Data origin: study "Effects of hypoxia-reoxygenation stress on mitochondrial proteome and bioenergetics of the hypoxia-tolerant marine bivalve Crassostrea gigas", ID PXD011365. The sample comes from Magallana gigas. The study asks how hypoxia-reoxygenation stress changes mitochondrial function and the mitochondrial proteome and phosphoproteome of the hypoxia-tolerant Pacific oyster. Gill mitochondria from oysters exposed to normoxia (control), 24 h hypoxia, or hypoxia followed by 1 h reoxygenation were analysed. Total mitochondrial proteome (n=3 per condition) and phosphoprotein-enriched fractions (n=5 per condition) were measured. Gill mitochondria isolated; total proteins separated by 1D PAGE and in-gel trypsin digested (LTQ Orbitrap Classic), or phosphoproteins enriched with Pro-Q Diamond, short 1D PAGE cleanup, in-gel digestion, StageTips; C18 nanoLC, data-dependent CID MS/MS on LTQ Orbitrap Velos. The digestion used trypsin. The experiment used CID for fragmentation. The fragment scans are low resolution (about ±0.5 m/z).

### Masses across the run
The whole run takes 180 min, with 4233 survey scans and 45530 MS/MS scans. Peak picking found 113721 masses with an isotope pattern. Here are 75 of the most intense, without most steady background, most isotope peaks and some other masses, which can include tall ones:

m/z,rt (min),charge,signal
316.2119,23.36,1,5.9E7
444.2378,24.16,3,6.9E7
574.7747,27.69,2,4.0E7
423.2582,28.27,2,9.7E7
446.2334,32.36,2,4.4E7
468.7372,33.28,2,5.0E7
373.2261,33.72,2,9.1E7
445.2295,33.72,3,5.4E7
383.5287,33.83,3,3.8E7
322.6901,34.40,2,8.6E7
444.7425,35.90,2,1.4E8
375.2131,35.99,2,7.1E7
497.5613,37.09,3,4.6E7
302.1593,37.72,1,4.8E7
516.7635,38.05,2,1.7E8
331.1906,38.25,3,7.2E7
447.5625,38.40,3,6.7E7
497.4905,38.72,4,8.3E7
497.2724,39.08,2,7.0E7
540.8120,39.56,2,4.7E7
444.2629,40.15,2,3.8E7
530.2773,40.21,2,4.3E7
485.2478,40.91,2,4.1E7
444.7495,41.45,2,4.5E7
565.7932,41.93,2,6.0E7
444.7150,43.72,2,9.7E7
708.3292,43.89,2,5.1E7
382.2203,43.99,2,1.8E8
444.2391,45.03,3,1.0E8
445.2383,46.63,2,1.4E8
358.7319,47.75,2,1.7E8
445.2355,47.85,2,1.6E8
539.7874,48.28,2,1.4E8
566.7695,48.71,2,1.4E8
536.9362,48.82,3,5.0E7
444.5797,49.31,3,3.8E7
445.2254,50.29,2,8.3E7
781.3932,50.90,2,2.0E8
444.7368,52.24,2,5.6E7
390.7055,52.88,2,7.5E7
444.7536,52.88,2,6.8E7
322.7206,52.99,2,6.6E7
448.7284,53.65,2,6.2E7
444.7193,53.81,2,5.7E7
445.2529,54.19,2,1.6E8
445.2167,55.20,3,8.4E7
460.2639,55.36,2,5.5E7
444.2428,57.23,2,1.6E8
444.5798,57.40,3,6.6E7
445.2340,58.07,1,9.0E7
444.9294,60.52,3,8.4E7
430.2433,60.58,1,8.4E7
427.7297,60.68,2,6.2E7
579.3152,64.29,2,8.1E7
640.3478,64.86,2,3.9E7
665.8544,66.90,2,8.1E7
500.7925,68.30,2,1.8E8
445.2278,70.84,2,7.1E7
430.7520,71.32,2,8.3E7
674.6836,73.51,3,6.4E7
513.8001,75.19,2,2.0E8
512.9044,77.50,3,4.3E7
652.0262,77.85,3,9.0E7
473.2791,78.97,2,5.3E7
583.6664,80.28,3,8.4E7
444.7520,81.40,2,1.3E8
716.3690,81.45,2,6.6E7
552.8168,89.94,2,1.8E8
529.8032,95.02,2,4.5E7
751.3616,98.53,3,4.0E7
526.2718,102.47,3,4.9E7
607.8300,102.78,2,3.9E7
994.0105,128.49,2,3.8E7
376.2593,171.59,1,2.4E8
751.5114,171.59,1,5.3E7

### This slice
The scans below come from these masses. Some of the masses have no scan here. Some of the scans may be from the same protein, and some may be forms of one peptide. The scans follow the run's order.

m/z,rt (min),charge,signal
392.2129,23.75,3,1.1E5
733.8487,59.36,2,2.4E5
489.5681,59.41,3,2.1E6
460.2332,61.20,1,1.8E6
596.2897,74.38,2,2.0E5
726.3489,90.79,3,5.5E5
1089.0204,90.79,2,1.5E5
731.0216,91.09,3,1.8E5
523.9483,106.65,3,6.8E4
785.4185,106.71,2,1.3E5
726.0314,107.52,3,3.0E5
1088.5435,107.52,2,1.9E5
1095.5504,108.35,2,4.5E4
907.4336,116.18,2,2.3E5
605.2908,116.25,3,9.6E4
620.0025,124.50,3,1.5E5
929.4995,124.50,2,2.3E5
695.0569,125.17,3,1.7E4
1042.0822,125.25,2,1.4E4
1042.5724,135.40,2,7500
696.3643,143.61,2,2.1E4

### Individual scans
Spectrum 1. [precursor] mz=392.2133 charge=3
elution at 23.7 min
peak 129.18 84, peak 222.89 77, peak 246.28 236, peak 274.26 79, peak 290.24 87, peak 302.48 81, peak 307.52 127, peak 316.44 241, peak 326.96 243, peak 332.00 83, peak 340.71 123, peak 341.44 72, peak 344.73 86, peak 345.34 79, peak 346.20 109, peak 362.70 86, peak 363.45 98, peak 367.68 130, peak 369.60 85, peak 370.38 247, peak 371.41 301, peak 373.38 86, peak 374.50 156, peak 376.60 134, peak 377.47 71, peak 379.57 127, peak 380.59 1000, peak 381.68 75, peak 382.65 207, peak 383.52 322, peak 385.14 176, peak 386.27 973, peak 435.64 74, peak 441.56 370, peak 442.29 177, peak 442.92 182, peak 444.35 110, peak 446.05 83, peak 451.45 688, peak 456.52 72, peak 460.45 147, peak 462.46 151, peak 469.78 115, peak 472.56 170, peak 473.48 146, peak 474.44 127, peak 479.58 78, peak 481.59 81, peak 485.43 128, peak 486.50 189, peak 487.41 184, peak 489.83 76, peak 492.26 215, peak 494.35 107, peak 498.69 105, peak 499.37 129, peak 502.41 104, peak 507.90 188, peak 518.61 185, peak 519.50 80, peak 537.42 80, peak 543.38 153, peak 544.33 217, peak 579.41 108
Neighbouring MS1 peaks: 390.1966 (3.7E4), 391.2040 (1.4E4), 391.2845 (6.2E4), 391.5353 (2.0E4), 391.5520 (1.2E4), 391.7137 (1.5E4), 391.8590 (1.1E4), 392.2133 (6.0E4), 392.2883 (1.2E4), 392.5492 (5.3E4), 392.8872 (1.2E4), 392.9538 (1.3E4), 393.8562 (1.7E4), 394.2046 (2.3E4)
Match: C[Carbamidomethyl]LNKDGVQIK
Probability: 85%
Could also be: other (prob. 15%)
Source protein: Prohibitin (A0A8W8KLG8, Magallana gigas)
Assignments: {"b2": 274.26, "b5^2": 316.44, "b6^2": 344.73, "precursor-H2O^3": 386.27, "y8^2": 451.45, "y9^2": 507.90, "y5": 544.33}

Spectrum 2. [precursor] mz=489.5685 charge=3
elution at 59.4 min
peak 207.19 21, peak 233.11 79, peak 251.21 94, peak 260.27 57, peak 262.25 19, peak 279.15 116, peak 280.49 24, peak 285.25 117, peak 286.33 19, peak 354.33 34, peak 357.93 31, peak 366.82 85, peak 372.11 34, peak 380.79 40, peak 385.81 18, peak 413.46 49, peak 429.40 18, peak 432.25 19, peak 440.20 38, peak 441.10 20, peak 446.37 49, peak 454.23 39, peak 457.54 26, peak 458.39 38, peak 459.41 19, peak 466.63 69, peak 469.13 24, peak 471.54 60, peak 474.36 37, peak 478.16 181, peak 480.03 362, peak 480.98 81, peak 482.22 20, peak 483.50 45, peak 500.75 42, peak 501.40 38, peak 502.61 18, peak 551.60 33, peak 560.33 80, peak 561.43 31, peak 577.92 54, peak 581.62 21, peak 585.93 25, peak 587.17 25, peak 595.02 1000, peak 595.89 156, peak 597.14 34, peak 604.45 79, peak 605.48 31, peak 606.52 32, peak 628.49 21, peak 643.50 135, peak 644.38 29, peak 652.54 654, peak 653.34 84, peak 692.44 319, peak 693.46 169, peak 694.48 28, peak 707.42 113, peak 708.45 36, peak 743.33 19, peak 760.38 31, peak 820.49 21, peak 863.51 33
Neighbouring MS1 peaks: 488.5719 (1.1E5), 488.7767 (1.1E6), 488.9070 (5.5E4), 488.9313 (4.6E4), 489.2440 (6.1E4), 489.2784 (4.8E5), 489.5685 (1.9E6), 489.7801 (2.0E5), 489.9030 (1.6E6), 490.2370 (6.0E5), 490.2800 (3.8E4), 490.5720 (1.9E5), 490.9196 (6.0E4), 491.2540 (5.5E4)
Match: YDSTHGVFNGEIK
Probability: 99%
Could also be: none
Source protein: Glyceraldehyde-3-phosphate dehydrogenase (CGI_10010974, K1Q350, Magallana gigas)
Assignments: {"a2": 251.21, "y2": 260.27, "b2": 279.15, "y6^2": 354.33, "b7^2": 380.79, "y4": 446.37, "b8^2": 454.23, "y5": 560.33, "y5+i": 561.43, "y11^2": 595.02, "y12-H2O^2": 643.50, "y12^2": 652.54, "y6": 707.42, "y6+i": 708.45, "b7": 760.38, "y8": 863.51}

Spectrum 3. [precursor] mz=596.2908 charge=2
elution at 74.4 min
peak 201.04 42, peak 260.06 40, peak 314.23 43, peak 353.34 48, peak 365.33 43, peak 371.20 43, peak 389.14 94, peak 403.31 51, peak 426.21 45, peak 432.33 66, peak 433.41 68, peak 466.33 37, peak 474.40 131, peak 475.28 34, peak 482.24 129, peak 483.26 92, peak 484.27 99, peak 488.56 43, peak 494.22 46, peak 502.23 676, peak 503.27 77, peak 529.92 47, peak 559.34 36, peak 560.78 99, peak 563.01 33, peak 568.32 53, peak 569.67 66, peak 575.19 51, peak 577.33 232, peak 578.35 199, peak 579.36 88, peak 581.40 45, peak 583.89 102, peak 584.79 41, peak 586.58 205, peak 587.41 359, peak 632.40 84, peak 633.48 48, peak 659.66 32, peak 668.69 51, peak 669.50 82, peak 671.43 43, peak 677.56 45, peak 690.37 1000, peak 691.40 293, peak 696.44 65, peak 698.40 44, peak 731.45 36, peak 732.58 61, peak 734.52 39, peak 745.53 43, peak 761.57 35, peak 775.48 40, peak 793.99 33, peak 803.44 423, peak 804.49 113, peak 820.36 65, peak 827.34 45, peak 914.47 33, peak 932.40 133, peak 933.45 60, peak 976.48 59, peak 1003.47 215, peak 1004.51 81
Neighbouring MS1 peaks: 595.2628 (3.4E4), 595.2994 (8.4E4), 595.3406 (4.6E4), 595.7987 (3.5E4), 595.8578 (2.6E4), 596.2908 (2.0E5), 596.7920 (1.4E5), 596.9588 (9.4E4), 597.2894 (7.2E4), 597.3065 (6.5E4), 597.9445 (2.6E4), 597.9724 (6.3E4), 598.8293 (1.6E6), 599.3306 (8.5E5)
Match: GMAELPVESMK
Probability: 99%
Could also be: none
Source protein: Membrane insertase YidC/Oxa/ALB C-terminal domain-containing protein (A0A8W8K3Z8, Magallana gigas)
Assignments: {"b3": 260.06, "y3": 365.33, "b4-H2O": 371.20, "b4": 389.14, "b5-H2O": 484.27, "y4": 494.22, "b5": 502.23, "b5+i": 503.27, "y5-H2O": 575.19, "precursor-H2O^2": 587.41, "y6": 690.37, "y6+i": 691.40, "b7": 698.40, "y7": 803.44, "y7+i": 804.49, "b8": 827.34, "y8": 932.40, "y8+i": 933.45, "y9": 1003.47, "y9+i": 1004.51}

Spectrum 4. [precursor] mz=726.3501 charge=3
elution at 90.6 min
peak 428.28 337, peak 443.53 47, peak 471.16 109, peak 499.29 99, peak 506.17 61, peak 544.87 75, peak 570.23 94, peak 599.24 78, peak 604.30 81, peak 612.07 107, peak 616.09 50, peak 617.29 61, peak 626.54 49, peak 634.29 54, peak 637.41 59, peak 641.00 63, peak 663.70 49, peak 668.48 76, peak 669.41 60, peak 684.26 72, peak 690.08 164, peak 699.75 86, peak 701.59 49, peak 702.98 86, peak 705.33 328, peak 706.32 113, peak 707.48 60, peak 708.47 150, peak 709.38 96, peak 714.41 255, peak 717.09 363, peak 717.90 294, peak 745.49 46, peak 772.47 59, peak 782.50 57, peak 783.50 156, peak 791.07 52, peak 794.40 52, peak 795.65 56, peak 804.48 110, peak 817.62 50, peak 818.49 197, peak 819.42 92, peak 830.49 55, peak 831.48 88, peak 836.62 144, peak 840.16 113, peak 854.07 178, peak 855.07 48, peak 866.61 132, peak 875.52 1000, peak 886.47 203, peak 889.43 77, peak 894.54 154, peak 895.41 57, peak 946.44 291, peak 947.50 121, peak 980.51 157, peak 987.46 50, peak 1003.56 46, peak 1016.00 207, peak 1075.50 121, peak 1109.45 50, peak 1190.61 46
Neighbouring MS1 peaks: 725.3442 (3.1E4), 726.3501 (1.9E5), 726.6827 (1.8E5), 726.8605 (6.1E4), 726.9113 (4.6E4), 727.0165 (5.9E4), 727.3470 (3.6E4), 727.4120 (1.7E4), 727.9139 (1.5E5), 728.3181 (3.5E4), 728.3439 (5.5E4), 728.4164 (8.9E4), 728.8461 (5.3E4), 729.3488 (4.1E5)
Match: DQNIVSNASC[Carbamidomethyl]TTNC[Carbamidomethyl]LAPLAK
Probability: 99%
Could also be: none
Source protein: Glyceraldehyde-3-phosphate dehydrogenase (CGI_10010974, K1Q350, Magallana gigas)
Assignments: {"y4": 428.28, "b4": 471.16, "y5": 499.29, "y10^2": 544.87, "b5": 570.23, "y12^2": 668.48, "y7": 772.47, "b14^2": 783.50, "y15^2": 804.48, "b15^2": 840.16, "y16^2": 854.07, "b16-H2O^2": 866.61, "b16^2": 875.52, "y8": 886.47, "b18^2": 980.51, "y9": 987.46, "b19^2": 1016.00, "b11": 1190.61}

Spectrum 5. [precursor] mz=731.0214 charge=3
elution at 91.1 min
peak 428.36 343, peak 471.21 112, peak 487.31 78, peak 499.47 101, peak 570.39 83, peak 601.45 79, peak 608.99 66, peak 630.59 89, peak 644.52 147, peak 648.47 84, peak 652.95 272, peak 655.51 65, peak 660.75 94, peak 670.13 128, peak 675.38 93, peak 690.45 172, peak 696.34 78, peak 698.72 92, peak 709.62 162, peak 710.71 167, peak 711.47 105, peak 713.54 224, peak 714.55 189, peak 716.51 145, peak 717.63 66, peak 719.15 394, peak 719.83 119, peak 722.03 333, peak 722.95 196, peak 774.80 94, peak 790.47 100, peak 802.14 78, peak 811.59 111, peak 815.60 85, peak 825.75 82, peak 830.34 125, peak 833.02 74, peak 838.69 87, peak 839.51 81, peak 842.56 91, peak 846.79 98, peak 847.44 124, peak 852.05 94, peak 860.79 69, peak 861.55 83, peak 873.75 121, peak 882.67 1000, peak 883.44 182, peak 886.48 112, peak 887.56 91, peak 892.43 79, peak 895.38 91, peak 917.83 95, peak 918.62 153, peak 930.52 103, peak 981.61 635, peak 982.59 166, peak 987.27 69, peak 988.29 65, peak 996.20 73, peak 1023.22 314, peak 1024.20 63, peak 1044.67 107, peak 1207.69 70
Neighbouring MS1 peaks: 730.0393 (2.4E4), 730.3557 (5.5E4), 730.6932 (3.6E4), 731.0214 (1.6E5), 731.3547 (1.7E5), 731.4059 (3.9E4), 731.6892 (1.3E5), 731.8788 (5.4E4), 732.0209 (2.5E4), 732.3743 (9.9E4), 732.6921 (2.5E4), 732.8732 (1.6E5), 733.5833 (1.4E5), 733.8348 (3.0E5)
Match: DQNIVSNASC[Propionamide]TTNC[Carbamidomethyl]LAPLAK
Probability: 35%
Could also be: other (prob. 65%)
Source protein: Glyceraldehyde-3-phosphate dehydrogenase (CGI_10010974, K1Q350, Magallana gigas), if the peptide is right
Assignments: {"y4": 428.36, "b4": 471.21, "y5": 499.47, "b5": 570.39, "b12-H2O^2": 644.52, "y12^2": 675.38, "y13^2 or b13^2": 710.71, "b14^2": 790.47, "y15^2": 811.59, "b8": 842.56, "b15^2": 846.79, "y16^2": 860.79, "b16^2": 882.67, "y8": 886.48, "y17^2": 917.83, "b19^2": 1023.22}

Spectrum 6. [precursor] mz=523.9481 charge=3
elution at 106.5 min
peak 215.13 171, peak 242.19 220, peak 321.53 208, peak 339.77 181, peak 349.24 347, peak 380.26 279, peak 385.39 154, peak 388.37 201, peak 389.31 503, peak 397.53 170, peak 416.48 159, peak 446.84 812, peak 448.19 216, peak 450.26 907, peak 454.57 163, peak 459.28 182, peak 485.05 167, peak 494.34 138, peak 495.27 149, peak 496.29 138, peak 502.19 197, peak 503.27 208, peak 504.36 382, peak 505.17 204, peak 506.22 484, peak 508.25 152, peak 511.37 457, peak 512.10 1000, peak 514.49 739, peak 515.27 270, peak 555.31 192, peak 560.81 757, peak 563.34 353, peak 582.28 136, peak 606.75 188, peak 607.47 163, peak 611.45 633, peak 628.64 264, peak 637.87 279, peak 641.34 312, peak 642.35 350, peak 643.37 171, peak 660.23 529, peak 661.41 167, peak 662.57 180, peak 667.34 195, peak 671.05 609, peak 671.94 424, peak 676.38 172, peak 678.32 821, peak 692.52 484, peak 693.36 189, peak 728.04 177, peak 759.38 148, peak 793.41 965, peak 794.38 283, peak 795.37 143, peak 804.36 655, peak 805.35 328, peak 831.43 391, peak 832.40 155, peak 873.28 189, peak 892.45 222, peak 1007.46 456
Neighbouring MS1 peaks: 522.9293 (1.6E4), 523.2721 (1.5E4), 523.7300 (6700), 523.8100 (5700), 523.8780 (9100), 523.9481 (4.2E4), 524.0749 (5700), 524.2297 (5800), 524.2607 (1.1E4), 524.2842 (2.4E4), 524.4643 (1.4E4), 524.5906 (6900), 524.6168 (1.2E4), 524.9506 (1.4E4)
Match: VPVPDVSVVDLTC[Propionamide]R
Probability: 75%
Could also be: other (prob. 25%)
Source protein: Glyceraldehyde-3-phosphate dehydrogenase (CGI_10010974, K1Q350, Magallana gigas), if the peptide is right
Assignments: {"y5^2": 339.77, "y2": 349.24, "b8-H2O^2": 388.37, "y6^2": 389.31, "b8^2": 397.53, "b9^2": 446.84, "y3": 450.26, "b10-H2O^2": 495.27, "b10^2": 504.36, "b5": 508.25, "b11^2": 560.81, "y4": 563.34, "b6": 607.47, "b12^2": 611.45, "y11^2": 637.87, "b7-H2O": 676.38, "y5": 678.32, "y6-H2O": 759.38, "b8": 793.41, "b8+i": 794.38, "b9": 892.45, "b10": 1007.46}

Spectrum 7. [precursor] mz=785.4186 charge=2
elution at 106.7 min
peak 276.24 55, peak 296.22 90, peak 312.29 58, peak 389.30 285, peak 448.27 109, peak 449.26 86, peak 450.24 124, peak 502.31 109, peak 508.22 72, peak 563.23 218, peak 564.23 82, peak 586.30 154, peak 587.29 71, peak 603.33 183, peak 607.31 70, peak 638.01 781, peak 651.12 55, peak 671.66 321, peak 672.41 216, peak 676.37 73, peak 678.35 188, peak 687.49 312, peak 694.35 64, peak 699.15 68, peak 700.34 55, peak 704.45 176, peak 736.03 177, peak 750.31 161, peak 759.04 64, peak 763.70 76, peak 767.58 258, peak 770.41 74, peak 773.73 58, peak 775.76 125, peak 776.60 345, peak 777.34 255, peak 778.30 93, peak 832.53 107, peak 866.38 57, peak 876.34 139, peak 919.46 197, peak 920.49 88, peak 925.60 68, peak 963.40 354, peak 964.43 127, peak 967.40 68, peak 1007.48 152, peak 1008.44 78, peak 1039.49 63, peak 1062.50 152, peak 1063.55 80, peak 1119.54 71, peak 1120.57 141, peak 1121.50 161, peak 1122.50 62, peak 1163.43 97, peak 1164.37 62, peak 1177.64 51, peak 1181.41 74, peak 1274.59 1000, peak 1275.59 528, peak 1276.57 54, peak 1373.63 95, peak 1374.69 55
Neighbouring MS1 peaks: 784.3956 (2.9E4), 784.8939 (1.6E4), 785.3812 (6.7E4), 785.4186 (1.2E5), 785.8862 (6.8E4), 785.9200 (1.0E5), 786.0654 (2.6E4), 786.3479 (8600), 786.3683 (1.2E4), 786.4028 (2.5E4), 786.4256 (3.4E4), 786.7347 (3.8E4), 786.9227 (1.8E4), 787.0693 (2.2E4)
Match: VPVPDVSVVDLTC[Propionamide]R
Probability: 70%
Could also be: other (prob. 30%)
Source protein: Glyceraldehyde-3-phosphate dehydrogenase (CGI_10010974, K1Q350, Magallana gigas), if the peptide is right
Assignments: {"b3": 296.22, "y3": 450.24, "b5": 508.22, "y4": 563.23, "y4+i": 564.23, "b6": 607.31, "y11^2": 638.01, "b7-H2O": 676.37, "y5": 678.35, "y12^2": 687.49, "b7": 694.35, "y13^2": 736.03, "precursor-H2O^2": 776.60, "y6": 777.34, "y6+i": 778.30, "y7": 876.34, "y8": 963.40, "y8+i": 964.43, "b10": 1007.48, "b10+i": 1008.44, "y9": 1062.50, "y9+i": 1063.55, "b11": 1120.57, "y10": 1177.64, "y11": 1274.59, "y11+i": 1275.59, "y12": 1373.63, "y12+i": 1374.69}

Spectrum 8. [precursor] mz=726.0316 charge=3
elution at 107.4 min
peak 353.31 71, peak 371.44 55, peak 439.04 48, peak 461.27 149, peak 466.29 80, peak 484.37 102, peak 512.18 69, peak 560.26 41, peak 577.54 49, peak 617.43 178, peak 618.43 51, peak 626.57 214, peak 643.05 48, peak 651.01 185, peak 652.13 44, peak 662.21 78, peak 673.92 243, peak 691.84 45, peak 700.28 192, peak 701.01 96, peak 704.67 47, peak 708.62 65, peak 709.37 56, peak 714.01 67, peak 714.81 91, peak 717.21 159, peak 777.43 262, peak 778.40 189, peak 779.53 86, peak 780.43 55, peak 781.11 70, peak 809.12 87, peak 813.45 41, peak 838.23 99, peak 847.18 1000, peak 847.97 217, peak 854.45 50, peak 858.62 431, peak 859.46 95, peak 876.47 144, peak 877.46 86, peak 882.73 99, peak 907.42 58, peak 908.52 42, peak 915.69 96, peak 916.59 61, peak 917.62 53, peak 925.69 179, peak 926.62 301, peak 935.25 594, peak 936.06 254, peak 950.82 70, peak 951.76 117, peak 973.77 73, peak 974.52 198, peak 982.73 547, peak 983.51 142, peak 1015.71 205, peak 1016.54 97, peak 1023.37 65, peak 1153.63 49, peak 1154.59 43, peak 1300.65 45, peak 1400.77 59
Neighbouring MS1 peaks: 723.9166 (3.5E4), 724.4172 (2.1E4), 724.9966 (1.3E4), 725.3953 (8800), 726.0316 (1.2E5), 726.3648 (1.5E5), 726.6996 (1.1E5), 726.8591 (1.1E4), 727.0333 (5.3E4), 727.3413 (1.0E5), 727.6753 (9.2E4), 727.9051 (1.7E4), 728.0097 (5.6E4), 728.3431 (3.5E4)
Match: VIISAPSADAPMFVC[Carbamidomethyl]GVNAEK
Probability: 99%
Could also be: none
Source protein: Glyceraldehyde-3-phosphate dehydrogenase (CGI_10010974, K1Q350, Magallana gigas)
Assignments: {"y4": 461.27, "b5-H2O": 466.29, "b5": 484.37, "y5": 560.26, "b12^2": 577.54, "y6": 617.43, "y6+i": 618.43, "y11^2": 626.57, "b13^2": 651.01, "b14^2": 700.28, "y7": 777.43, "b16^2": 809.12, "y16^2": 847.18, "b9": 854.45, "b17^2": 858.62, "y8": 876.47, "y8+i": 877.46, "y17^2": 882.73, "b18^2": 915.69, "b10 or y18^2": 925.69, "y19^2": 982.73, "b20^2": 1015.71, "b12": 1153.63, "b13": 1300.65}

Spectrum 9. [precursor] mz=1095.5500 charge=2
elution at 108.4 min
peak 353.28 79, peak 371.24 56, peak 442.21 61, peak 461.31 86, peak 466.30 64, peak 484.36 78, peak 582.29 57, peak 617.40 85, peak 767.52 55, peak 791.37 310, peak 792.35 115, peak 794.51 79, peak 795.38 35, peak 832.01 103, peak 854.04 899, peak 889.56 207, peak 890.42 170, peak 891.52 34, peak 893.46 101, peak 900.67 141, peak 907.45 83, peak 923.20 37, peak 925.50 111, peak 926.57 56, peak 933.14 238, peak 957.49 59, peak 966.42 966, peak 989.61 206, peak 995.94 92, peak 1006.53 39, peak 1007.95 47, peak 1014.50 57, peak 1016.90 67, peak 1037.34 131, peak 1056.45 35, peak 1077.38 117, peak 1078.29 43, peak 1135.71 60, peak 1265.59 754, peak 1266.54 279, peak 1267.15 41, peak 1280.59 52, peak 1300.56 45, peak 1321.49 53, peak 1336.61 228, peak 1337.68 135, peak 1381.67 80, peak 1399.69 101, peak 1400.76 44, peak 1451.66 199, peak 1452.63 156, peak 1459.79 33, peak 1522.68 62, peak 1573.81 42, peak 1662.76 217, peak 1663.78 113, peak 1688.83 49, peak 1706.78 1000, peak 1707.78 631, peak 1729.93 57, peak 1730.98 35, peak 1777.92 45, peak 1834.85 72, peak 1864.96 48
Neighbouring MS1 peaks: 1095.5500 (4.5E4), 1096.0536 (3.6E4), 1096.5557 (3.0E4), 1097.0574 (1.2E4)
Compared with scan 8, this peptide measures about 14.01 Da heavier. The peaks in common include scan 8's b5, b13, y4 and y6. Shifted by that mass, divided by the ion's charge: scan 8's y7 to 791.37, y8 to 890.42, y16^2 to 854.04, y17^2 to 889.56, y19^2 to 989.61.
Match: VIISAPSADAPMFVC[Propionamide]GVNAEK
Probability: 90%
Could also be: none
Source protein: Glyceraldehyde-3-phosphate dehydrogenase (CGI_10010974, K1Q350, Magallana gigas)
Assignments: {"y4": 461.31, "b5-H2O": 466.30, "b5": 484.36, "y6": 617.40, "y7": 791.37, "y7+i": 792.35, "y16^2": 854.04, "y17^2": 889.56, "y8": 890.42, "y8+i": 891.52, "b10-H2O": 907.45, "b10": 925.50, "b10+i": 926.57, "y18^2": 933.14, "y19^2": 989.61, "y9": 1037.34, "b12-H2O": 1135.71, "y11": 1265.59, "y11+i": 1266.54, "b13": 1300.56, "y12": 1336.61, "y12+i": 1337.68, "b14-H2O": 1381.67, "b14": 1399.69, "b14+i": 1400.76, "y13": 1451.66, "y13+i": 1452.63, "y14": 1522.68, "b15": 1573.81, "y16-H2O": 1688.83, "y16": 1706.78, "y16+i": 1707.78, "b17": 1729.93, "b17+i": 1730.98, "y17": 1777.92, "y18": 1864.96}

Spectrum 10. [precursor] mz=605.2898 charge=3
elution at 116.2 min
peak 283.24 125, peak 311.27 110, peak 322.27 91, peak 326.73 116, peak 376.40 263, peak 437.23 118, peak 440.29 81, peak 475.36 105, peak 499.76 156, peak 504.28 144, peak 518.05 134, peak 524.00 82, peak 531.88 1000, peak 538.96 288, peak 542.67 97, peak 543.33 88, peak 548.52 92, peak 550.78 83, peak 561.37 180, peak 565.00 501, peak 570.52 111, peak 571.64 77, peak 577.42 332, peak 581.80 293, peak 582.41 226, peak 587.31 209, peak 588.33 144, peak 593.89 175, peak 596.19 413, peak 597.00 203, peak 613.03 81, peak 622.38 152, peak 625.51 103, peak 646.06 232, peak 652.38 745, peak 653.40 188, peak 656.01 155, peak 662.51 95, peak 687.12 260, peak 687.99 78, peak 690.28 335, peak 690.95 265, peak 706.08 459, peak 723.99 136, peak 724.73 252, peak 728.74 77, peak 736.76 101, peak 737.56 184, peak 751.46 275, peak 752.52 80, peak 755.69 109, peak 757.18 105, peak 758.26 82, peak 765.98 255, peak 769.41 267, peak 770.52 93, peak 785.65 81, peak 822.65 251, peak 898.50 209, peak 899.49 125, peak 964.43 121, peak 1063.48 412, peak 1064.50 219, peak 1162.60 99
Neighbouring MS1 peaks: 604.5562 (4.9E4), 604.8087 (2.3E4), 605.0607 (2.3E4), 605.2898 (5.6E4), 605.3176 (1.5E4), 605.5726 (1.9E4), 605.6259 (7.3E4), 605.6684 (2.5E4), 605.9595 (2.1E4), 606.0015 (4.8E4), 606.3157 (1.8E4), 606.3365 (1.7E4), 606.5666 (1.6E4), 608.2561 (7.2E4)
Match: GILGYTEDDVVSQDFR
Probability: 99%
Could also be: none
Source protein: Glyceraldehyde-3-phosphate dehydrogenase (CGI_10010974, K1Q350, Magallana gigas)
Assignments: {"y4^2": 283.24, "y2": 322.27, "y5^2": 326.73, "y6^2": 376.40, "y3": 437.23, "b5": 504.28, "y9-H2O^2 or b10^2": 531.88, "y4": 565.00, "b11^2": 581.80, "b6-H2O": 587.31, "b12^2": 625.51, "y5": 652.38, "y5+i": 653.40, "y11^2": 656.01, "y12^2": 737.56, "y6": 751.46, "y6+i": 752.52, "y13^2": 765.98, "y14^2": 822.65, "b9": 964.43, "b10": 1063.48, "b10+i": 1064.50, "b11": 1162.60}

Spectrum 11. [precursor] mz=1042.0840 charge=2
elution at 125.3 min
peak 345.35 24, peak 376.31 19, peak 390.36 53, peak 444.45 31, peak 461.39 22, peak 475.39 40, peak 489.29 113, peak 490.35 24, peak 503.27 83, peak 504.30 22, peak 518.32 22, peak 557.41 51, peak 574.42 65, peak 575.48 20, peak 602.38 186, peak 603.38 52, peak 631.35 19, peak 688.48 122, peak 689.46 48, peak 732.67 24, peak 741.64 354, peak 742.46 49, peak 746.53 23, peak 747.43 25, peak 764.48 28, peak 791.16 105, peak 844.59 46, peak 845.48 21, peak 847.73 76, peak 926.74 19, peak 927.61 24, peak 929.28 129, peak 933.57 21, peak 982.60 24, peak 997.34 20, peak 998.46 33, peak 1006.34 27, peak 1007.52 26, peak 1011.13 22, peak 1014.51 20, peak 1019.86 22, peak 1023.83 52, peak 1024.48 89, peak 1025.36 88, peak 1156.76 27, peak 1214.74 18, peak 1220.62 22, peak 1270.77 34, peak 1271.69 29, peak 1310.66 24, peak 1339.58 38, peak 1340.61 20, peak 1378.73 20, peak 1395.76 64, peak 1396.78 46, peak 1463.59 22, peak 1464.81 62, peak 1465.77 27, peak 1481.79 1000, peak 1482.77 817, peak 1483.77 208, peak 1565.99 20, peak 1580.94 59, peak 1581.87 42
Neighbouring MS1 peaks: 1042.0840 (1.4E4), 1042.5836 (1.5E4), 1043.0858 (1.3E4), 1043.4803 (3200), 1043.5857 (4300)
Match: LLYLVPNGGNPTGVGLTLER
Probability: 99%
Could also be: none
Source protein: Kynurenine/alpha-aminoadipate aminotransferase, mitochondrial (A0A8W8NBB0, Magallana gigas)
Assignments: {"b3": 390.36, "a4": 475.39, "b4": 503.27, "b4+i": 504.30, "y4": 518.32, "a5": 574.42, "b5": 602.38, "b5+i": 603.38, "y5": 631.35, "y6": 688.48, "y6+i": 689.46, "y15^2": 741.64, "y16^2": 791.16, "y8": 844.59, "y8+i": 845.48, "y17^2": 847.73, "y18^2": 929.28, "b10-NH3 or y10-H2O": 1024.48, "y11": 1156.76, "y13": 1270.77, "y13+i": 1271.69, "b14-NH3": 1378.73, "b14": 1395.76, "b14+i": 1396.78, "y15-NH3": 1464.81, "y15-NH3+i": 1465.77, "y15": 1481.79, "y15+i": 1482.77, "b16": 1565.99, "y16": 1580.94, "y16+i": 1581.87}

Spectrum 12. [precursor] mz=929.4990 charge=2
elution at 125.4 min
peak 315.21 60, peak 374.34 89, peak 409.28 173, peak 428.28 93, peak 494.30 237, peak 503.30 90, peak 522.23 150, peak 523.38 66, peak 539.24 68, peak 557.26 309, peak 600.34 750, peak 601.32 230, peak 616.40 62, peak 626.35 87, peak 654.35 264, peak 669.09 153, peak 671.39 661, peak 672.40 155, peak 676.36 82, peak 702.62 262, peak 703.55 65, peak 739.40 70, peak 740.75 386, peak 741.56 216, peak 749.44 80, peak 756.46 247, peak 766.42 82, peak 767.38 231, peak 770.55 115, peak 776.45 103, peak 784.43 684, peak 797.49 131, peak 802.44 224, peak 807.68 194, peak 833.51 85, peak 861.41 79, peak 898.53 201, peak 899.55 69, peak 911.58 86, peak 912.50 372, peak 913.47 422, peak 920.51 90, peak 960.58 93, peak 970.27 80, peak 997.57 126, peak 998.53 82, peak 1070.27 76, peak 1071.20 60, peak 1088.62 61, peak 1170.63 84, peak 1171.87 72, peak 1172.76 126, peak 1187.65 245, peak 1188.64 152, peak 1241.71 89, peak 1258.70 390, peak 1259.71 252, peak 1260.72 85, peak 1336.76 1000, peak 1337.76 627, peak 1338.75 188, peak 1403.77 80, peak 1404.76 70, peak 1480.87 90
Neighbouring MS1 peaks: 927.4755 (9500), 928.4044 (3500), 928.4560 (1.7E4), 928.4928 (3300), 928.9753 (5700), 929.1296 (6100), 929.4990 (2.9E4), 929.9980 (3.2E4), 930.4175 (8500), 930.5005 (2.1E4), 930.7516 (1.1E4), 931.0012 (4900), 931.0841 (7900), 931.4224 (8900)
Match: FFNIPEIVQVAPQNNK
Probability: 99%
Could also be: none
Source protein: Membrane insertase YidC/Oxa/ALB C-terminal domain-containing protein (A0A8W8K3Z8, Magallana gigas)
Assignments: {"b3": 409.28, "a4": 494.30, "y4": 503.30, "b4": 522.23, "b4+i": 523.38, "y5": 600.34, "y6-NH3": 654.35, "y12^2": 669.09, "y6": 671.39, "y6+i": 672.40, "y7": 770.55, "a7": 833.51, "b7": 861.41, "y8": 898.53, "y8+i": 899.55, "precursor-H2O^2": 920.51, "b8": 960.58, "y9": 997.57, "y9+i": 998.53, "b9": 1088.62, "b10-NH3": 1170.63, "b10": 1187.65, "b10+i": 1188.64, "b11-NH3": 1241.71, "b11": 1258.70, "b11+i": 1259.71, "y12": 1336.76, "y12+i": 1337.76}

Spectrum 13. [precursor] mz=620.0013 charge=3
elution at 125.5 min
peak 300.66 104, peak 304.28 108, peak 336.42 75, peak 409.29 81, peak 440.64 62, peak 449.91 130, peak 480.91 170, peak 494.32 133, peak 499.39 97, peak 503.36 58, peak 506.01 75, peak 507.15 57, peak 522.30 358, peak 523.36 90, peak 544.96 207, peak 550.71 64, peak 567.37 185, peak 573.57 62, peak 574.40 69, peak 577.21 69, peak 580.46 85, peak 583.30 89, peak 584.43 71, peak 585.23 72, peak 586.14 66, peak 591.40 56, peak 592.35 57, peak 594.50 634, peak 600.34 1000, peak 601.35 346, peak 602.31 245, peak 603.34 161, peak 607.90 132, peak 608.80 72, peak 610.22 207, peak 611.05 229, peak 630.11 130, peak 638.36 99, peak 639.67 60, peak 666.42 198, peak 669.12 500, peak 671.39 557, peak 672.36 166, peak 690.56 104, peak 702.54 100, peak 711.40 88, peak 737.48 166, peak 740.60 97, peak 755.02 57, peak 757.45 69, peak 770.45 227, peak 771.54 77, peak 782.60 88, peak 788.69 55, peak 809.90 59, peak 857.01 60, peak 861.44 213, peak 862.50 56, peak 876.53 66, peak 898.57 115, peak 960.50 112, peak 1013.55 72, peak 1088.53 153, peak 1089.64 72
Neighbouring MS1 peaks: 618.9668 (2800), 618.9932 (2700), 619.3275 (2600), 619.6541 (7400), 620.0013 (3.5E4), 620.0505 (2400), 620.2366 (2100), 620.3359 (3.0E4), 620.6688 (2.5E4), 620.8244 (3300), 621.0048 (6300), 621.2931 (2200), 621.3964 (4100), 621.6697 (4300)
Same neutral mass as scan 12, at another charge and at about the same time. Recurring here: scan 12's b8, b9, y4, y5, y6, y7, y8 and y12^2.
Match: FFNIPEIVQVAPQNNK
Probability: 99%
Could also be: none
Source protein: Membrane insertase YidC/Oxa/ALB C-terminal domain-containing protein (A0A8W8K3Z8, Magallana gigas)
Assignments: {"y5^2": 300.66, "b3": 409.29, "y8^2": 449.91, "b8^2": 480.91, "a4": 494.32, "y9^2": 499.39, "y4": 503.36, "b4": 522.30, "b4+i": 523.36, "b9^2": 544.96, "y5-NH3": 583.30, "a5": 591.40, "b10^2": 594.50, "y5": 600.34, "y5+i": 601.35, "b11^2": 630.11, "y12^2": 669.12, "y6": 671.39, "y6+i": 672.36, "y7": 770.45, "y7+i": 771.54, "y14^2": 782.60, "b7": 861.44, "b7+i": 862.50, "y8": 898.57, "b8": 960.50, "b9": 1088.53, "b9+i": 1089.64}

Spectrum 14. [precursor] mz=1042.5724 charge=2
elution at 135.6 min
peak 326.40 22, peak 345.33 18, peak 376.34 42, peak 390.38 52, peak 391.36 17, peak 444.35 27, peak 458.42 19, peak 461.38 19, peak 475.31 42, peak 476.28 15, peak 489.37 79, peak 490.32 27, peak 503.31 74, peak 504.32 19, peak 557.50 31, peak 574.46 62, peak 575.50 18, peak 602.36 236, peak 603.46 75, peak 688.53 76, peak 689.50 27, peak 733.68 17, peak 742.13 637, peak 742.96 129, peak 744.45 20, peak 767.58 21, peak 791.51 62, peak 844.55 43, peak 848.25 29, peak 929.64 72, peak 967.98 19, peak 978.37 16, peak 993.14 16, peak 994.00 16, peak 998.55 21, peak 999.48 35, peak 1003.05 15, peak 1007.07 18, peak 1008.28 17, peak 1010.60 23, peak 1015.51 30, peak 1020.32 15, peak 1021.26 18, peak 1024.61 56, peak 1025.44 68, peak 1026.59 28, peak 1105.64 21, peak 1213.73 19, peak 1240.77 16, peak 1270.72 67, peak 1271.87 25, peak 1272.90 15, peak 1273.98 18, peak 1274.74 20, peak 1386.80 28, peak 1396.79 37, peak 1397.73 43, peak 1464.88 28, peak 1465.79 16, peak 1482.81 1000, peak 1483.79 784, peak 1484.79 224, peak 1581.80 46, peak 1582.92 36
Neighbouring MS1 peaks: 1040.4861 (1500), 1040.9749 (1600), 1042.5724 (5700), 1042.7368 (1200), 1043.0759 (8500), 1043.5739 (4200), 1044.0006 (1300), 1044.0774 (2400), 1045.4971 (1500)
Compared with scan 11, this peptide measures about 0.98 Da heavier. Recurring here: that scan's b4, b5, y6, y8, y13, y15^2, y16^2 and y18^2.
Match: LLYLVPN[Deamidated]GGNPTGVGLTLER
Probability: 85%
Could also be: other (prob. 15%)
Source protein: Kynurenine/alpha-aminoadipate aminotransferase, mitochondrial (A0A8W8NBB0, Magallana gigas)
Assignments: {"b3": 390.38, "b3+i": 391.36, "a4": 475.31, "b4": 503.31, "b4+i": 504.32, "a5": 574.46, "b5": 602.36, "b5+i": 603.46, "y6": 688.53, "y6+i": 689.50, "y15^2": 742.13, "y16^2": 791.51, "y8": 844.55, "y17^2": 848.25, "y18^2": 929.64, "y13": 1270.72, "y13+i": 1271.87, "b14": 1396.79, "y15-H2O": 1464.88, "y15": 1482.81, "y15+i": 1483.79, "y16": 1581.80, "y16+i": 1582.92}

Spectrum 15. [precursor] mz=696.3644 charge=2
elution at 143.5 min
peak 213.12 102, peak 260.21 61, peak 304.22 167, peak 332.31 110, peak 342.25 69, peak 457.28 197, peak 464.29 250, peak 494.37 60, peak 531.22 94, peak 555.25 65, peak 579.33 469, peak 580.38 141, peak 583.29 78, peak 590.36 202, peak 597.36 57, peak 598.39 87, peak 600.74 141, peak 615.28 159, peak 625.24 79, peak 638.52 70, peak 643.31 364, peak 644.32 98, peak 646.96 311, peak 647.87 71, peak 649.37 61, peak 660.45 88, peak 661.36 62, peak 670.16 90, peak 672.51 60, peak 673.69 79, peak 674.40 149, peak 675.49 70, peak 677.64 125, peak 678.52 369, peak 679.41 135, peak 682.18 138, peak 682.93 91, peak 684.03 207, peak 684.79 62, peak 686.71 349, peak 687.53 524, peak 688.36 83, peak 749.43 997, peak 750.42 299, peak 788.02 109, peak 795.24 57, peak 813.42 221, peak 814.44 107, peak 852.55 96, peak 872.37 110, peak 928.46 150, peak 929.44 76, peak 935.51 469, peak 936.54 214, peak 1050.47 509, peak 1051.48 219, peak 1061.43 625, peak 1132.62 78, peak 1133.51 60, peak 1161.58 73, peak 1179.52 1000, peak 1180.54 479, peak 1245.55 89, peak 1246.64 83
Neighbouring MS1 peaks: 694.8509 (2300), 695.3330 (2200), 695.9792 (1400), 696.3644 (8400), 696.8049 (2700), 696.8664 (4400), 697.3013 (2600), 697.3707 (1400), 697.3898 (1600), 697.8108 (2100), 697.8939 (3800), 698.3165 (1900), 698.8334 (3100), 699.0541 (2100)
Match: VLEDWGIN[Deamidated]GFLK
Probability: 99%
Could also be: none
Source protein: Kynurenine/alpha-aminoadipate aminotransferase, mitochondrial (A0A8W8NBB0, Magallana gigas)
Assignments: {"b2": 213.12, "y2": 260.21, "b3": 342.25, "b4": 457.28, "y4": 464.29, "y5": 579.33, "y5+i": 580.38, "y10^2": 590.36, "a5": 615.28, "b5-H2O": 625.24, "b5": 643.31, "b5+i": 644.32, "y11^2": 646.96, "y6-H2O": 674.40, "y6-H2O+i": 675.49, "precursor-H2O^2": 687.53, "y7": 749.43, "y7+i": 750.42, "b7": 813.42, "b7+i": 814.44, "b8": 928.46, "b8+i": 929.44, "y8": 935.51, "y8+i": 936.54, "y9": 1050.47, "y9+i": 1051.48, "b10": 1132.62, "b10+i": 1133.51, "y10-H2O": 1161.58, "y10": 1179.52, "y10+i": 1180.54, "b11": 1245.55, "b11+i": 1246.64}

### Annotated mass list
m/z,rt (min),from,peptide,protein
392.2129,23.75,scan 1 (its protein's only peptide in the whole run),C[Carbamidomethyl]LNKDGVQIK,Prohibitin (A0A8W8KLG8) (rests on one peptide)
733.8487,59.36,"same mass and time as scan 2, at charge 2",YDSTHGVFNGEIK,Glyceraldehyde-3-phosphate dehydrogenase (K1Q350)
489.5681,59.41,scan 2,YDSTHGVFNGEIK,Glyceraldehyde-3-phosphate dehydrogenase (K1Q350)
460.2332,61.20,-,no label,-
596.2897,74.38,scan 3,GMAELPVESMK,Membrane insertase YidC/Oxa/ALB C-terminal domain-containing protein (A0A8W8K3Z8)
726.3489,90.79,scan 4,DQNIVSNASC[Carbamidomethyl]TTNC[Carbamidomethyl]LAPLAK,Glyceraldehyde-3-phosphate dehydrogenase (K1Q350)
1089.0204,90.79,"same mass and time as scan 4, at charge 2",DQNIVSNASC[Carbamidomethyl]TTNC[Carbamidomethyl]LAPLAK,Glyceraldehyde-3-phosphate dehydrogenase (K1Q350)
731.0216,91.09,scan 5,DQNIVSNASC[Propionamide]TTNC[Carbamidomethyl]LAPLAK (only a guess),"Glyceraldehyde-3-phosphate dehydrogenase (K1Q350), if the peptide is right"
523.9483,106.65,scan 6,VPVPDVSVVDLTC[Propionamide]R (uncertain),"Glyceraldehyde-3-phosphate dehydrogenase (K1Q350), if the peptide is right"
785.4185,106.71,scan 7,VPVPDVSVVDLTC[Propionamide]R (uncertain),"Glyceraldehyde-3-phosphate dehydrogenase (K1Q350), if the peptide is right"
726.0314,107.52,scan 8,VIISAPSADAPMFVC[Carbamidomethyl]GVNAEK,Glyceraldehyde-3-phosphate dehydrogenase (K1Q350)
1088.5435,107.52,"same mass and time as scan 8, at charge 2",VIISAPSADAPMFVC[Carbamidomethyl]GVNAEK,Glyceraldehyde-3-phosphate dehydrogenase (K1Q350)
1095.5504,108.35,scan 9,VIISAPSADAPMFVC[Propionamide]GVNAEK,Glyceraldehyde-3-phosphate dehydrogenase (K1Q350)
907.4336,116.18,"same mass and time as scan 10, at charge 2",GILGYTEDDVVSQDFR,Glyceraldehyde-3-phosphate dehydrogenase (K1Q350)
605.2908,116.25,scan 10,GILGYTEDDVVSQDFR,Glyceraldehyde-3-phosphate dehydrogenase (K1Q350)
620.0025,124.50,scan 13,FFNIPEIVQVAPQNNK,Membrane insertase YidC/Oxa/ALB C-terminal domain-containing protein (A0A8W8K3Z8)
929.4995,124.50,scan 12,FFNIPEIVQVAPQNNK,Membrane insertase YidC/Oxa/ALB C-terminal domain-containing protein (A0A8W8K3Z8)
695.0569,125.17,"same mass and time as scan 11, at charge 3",LLYLVPNGGNPTGVGLTLER,"Kynurenine/alpha-aminoadipate aminotransferase, mitochondrial (A0A8W8NBB0)"
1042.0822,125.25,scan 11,LLYLVPNGGNPTGVGLTLER,"Kynurenine/alpha-aminoadipate aminotransferase, mitochondrial (A0A8W8NBB0)"
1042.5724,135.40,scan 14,LLYLVPN[Deamidated]GGNPTGVGLTLER,"Kynurenine/alpha-aminoadipate aminotransferase, mitochondrial (A0A8W8NBB0)"
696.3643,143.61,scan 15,VLEDWGIN[Deamidated]GFLK,"Kynurenine/alpha-aminoadipate aminotransferase, mitochondrial (A0A8W8NBB0)"

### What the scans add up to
- Scans 2, 4, 8, 9 and 10: 4 peptides of Glyceraldehyde-3-phosphate dehydrogenase (CGI_10010974, K1Q350, Magallana gigas). These scans cover residues 47-59, 117-137, 141-160 and 270-285 of its 335 residues. Scans 5, 6 and 7 may belong here too.
- Scans 3, 12 and 13: 2 peptides of Membrane insertase YidC/Oxa/ALB C-terminal domain-containing protein (A0A8W8K3Z8, Magallana gigas). These scans cover residues 252-262 and 354-369 of its 439 residues.
- Scans 11, 14 and 15: 2 peptides of Kynurenine/alpha-aminoadipate aminotransferase, mitochondrial (A0A8W8NBB0, Magallana gigas). These scans cover residues 192-211 and 305-316 of its 422 residues.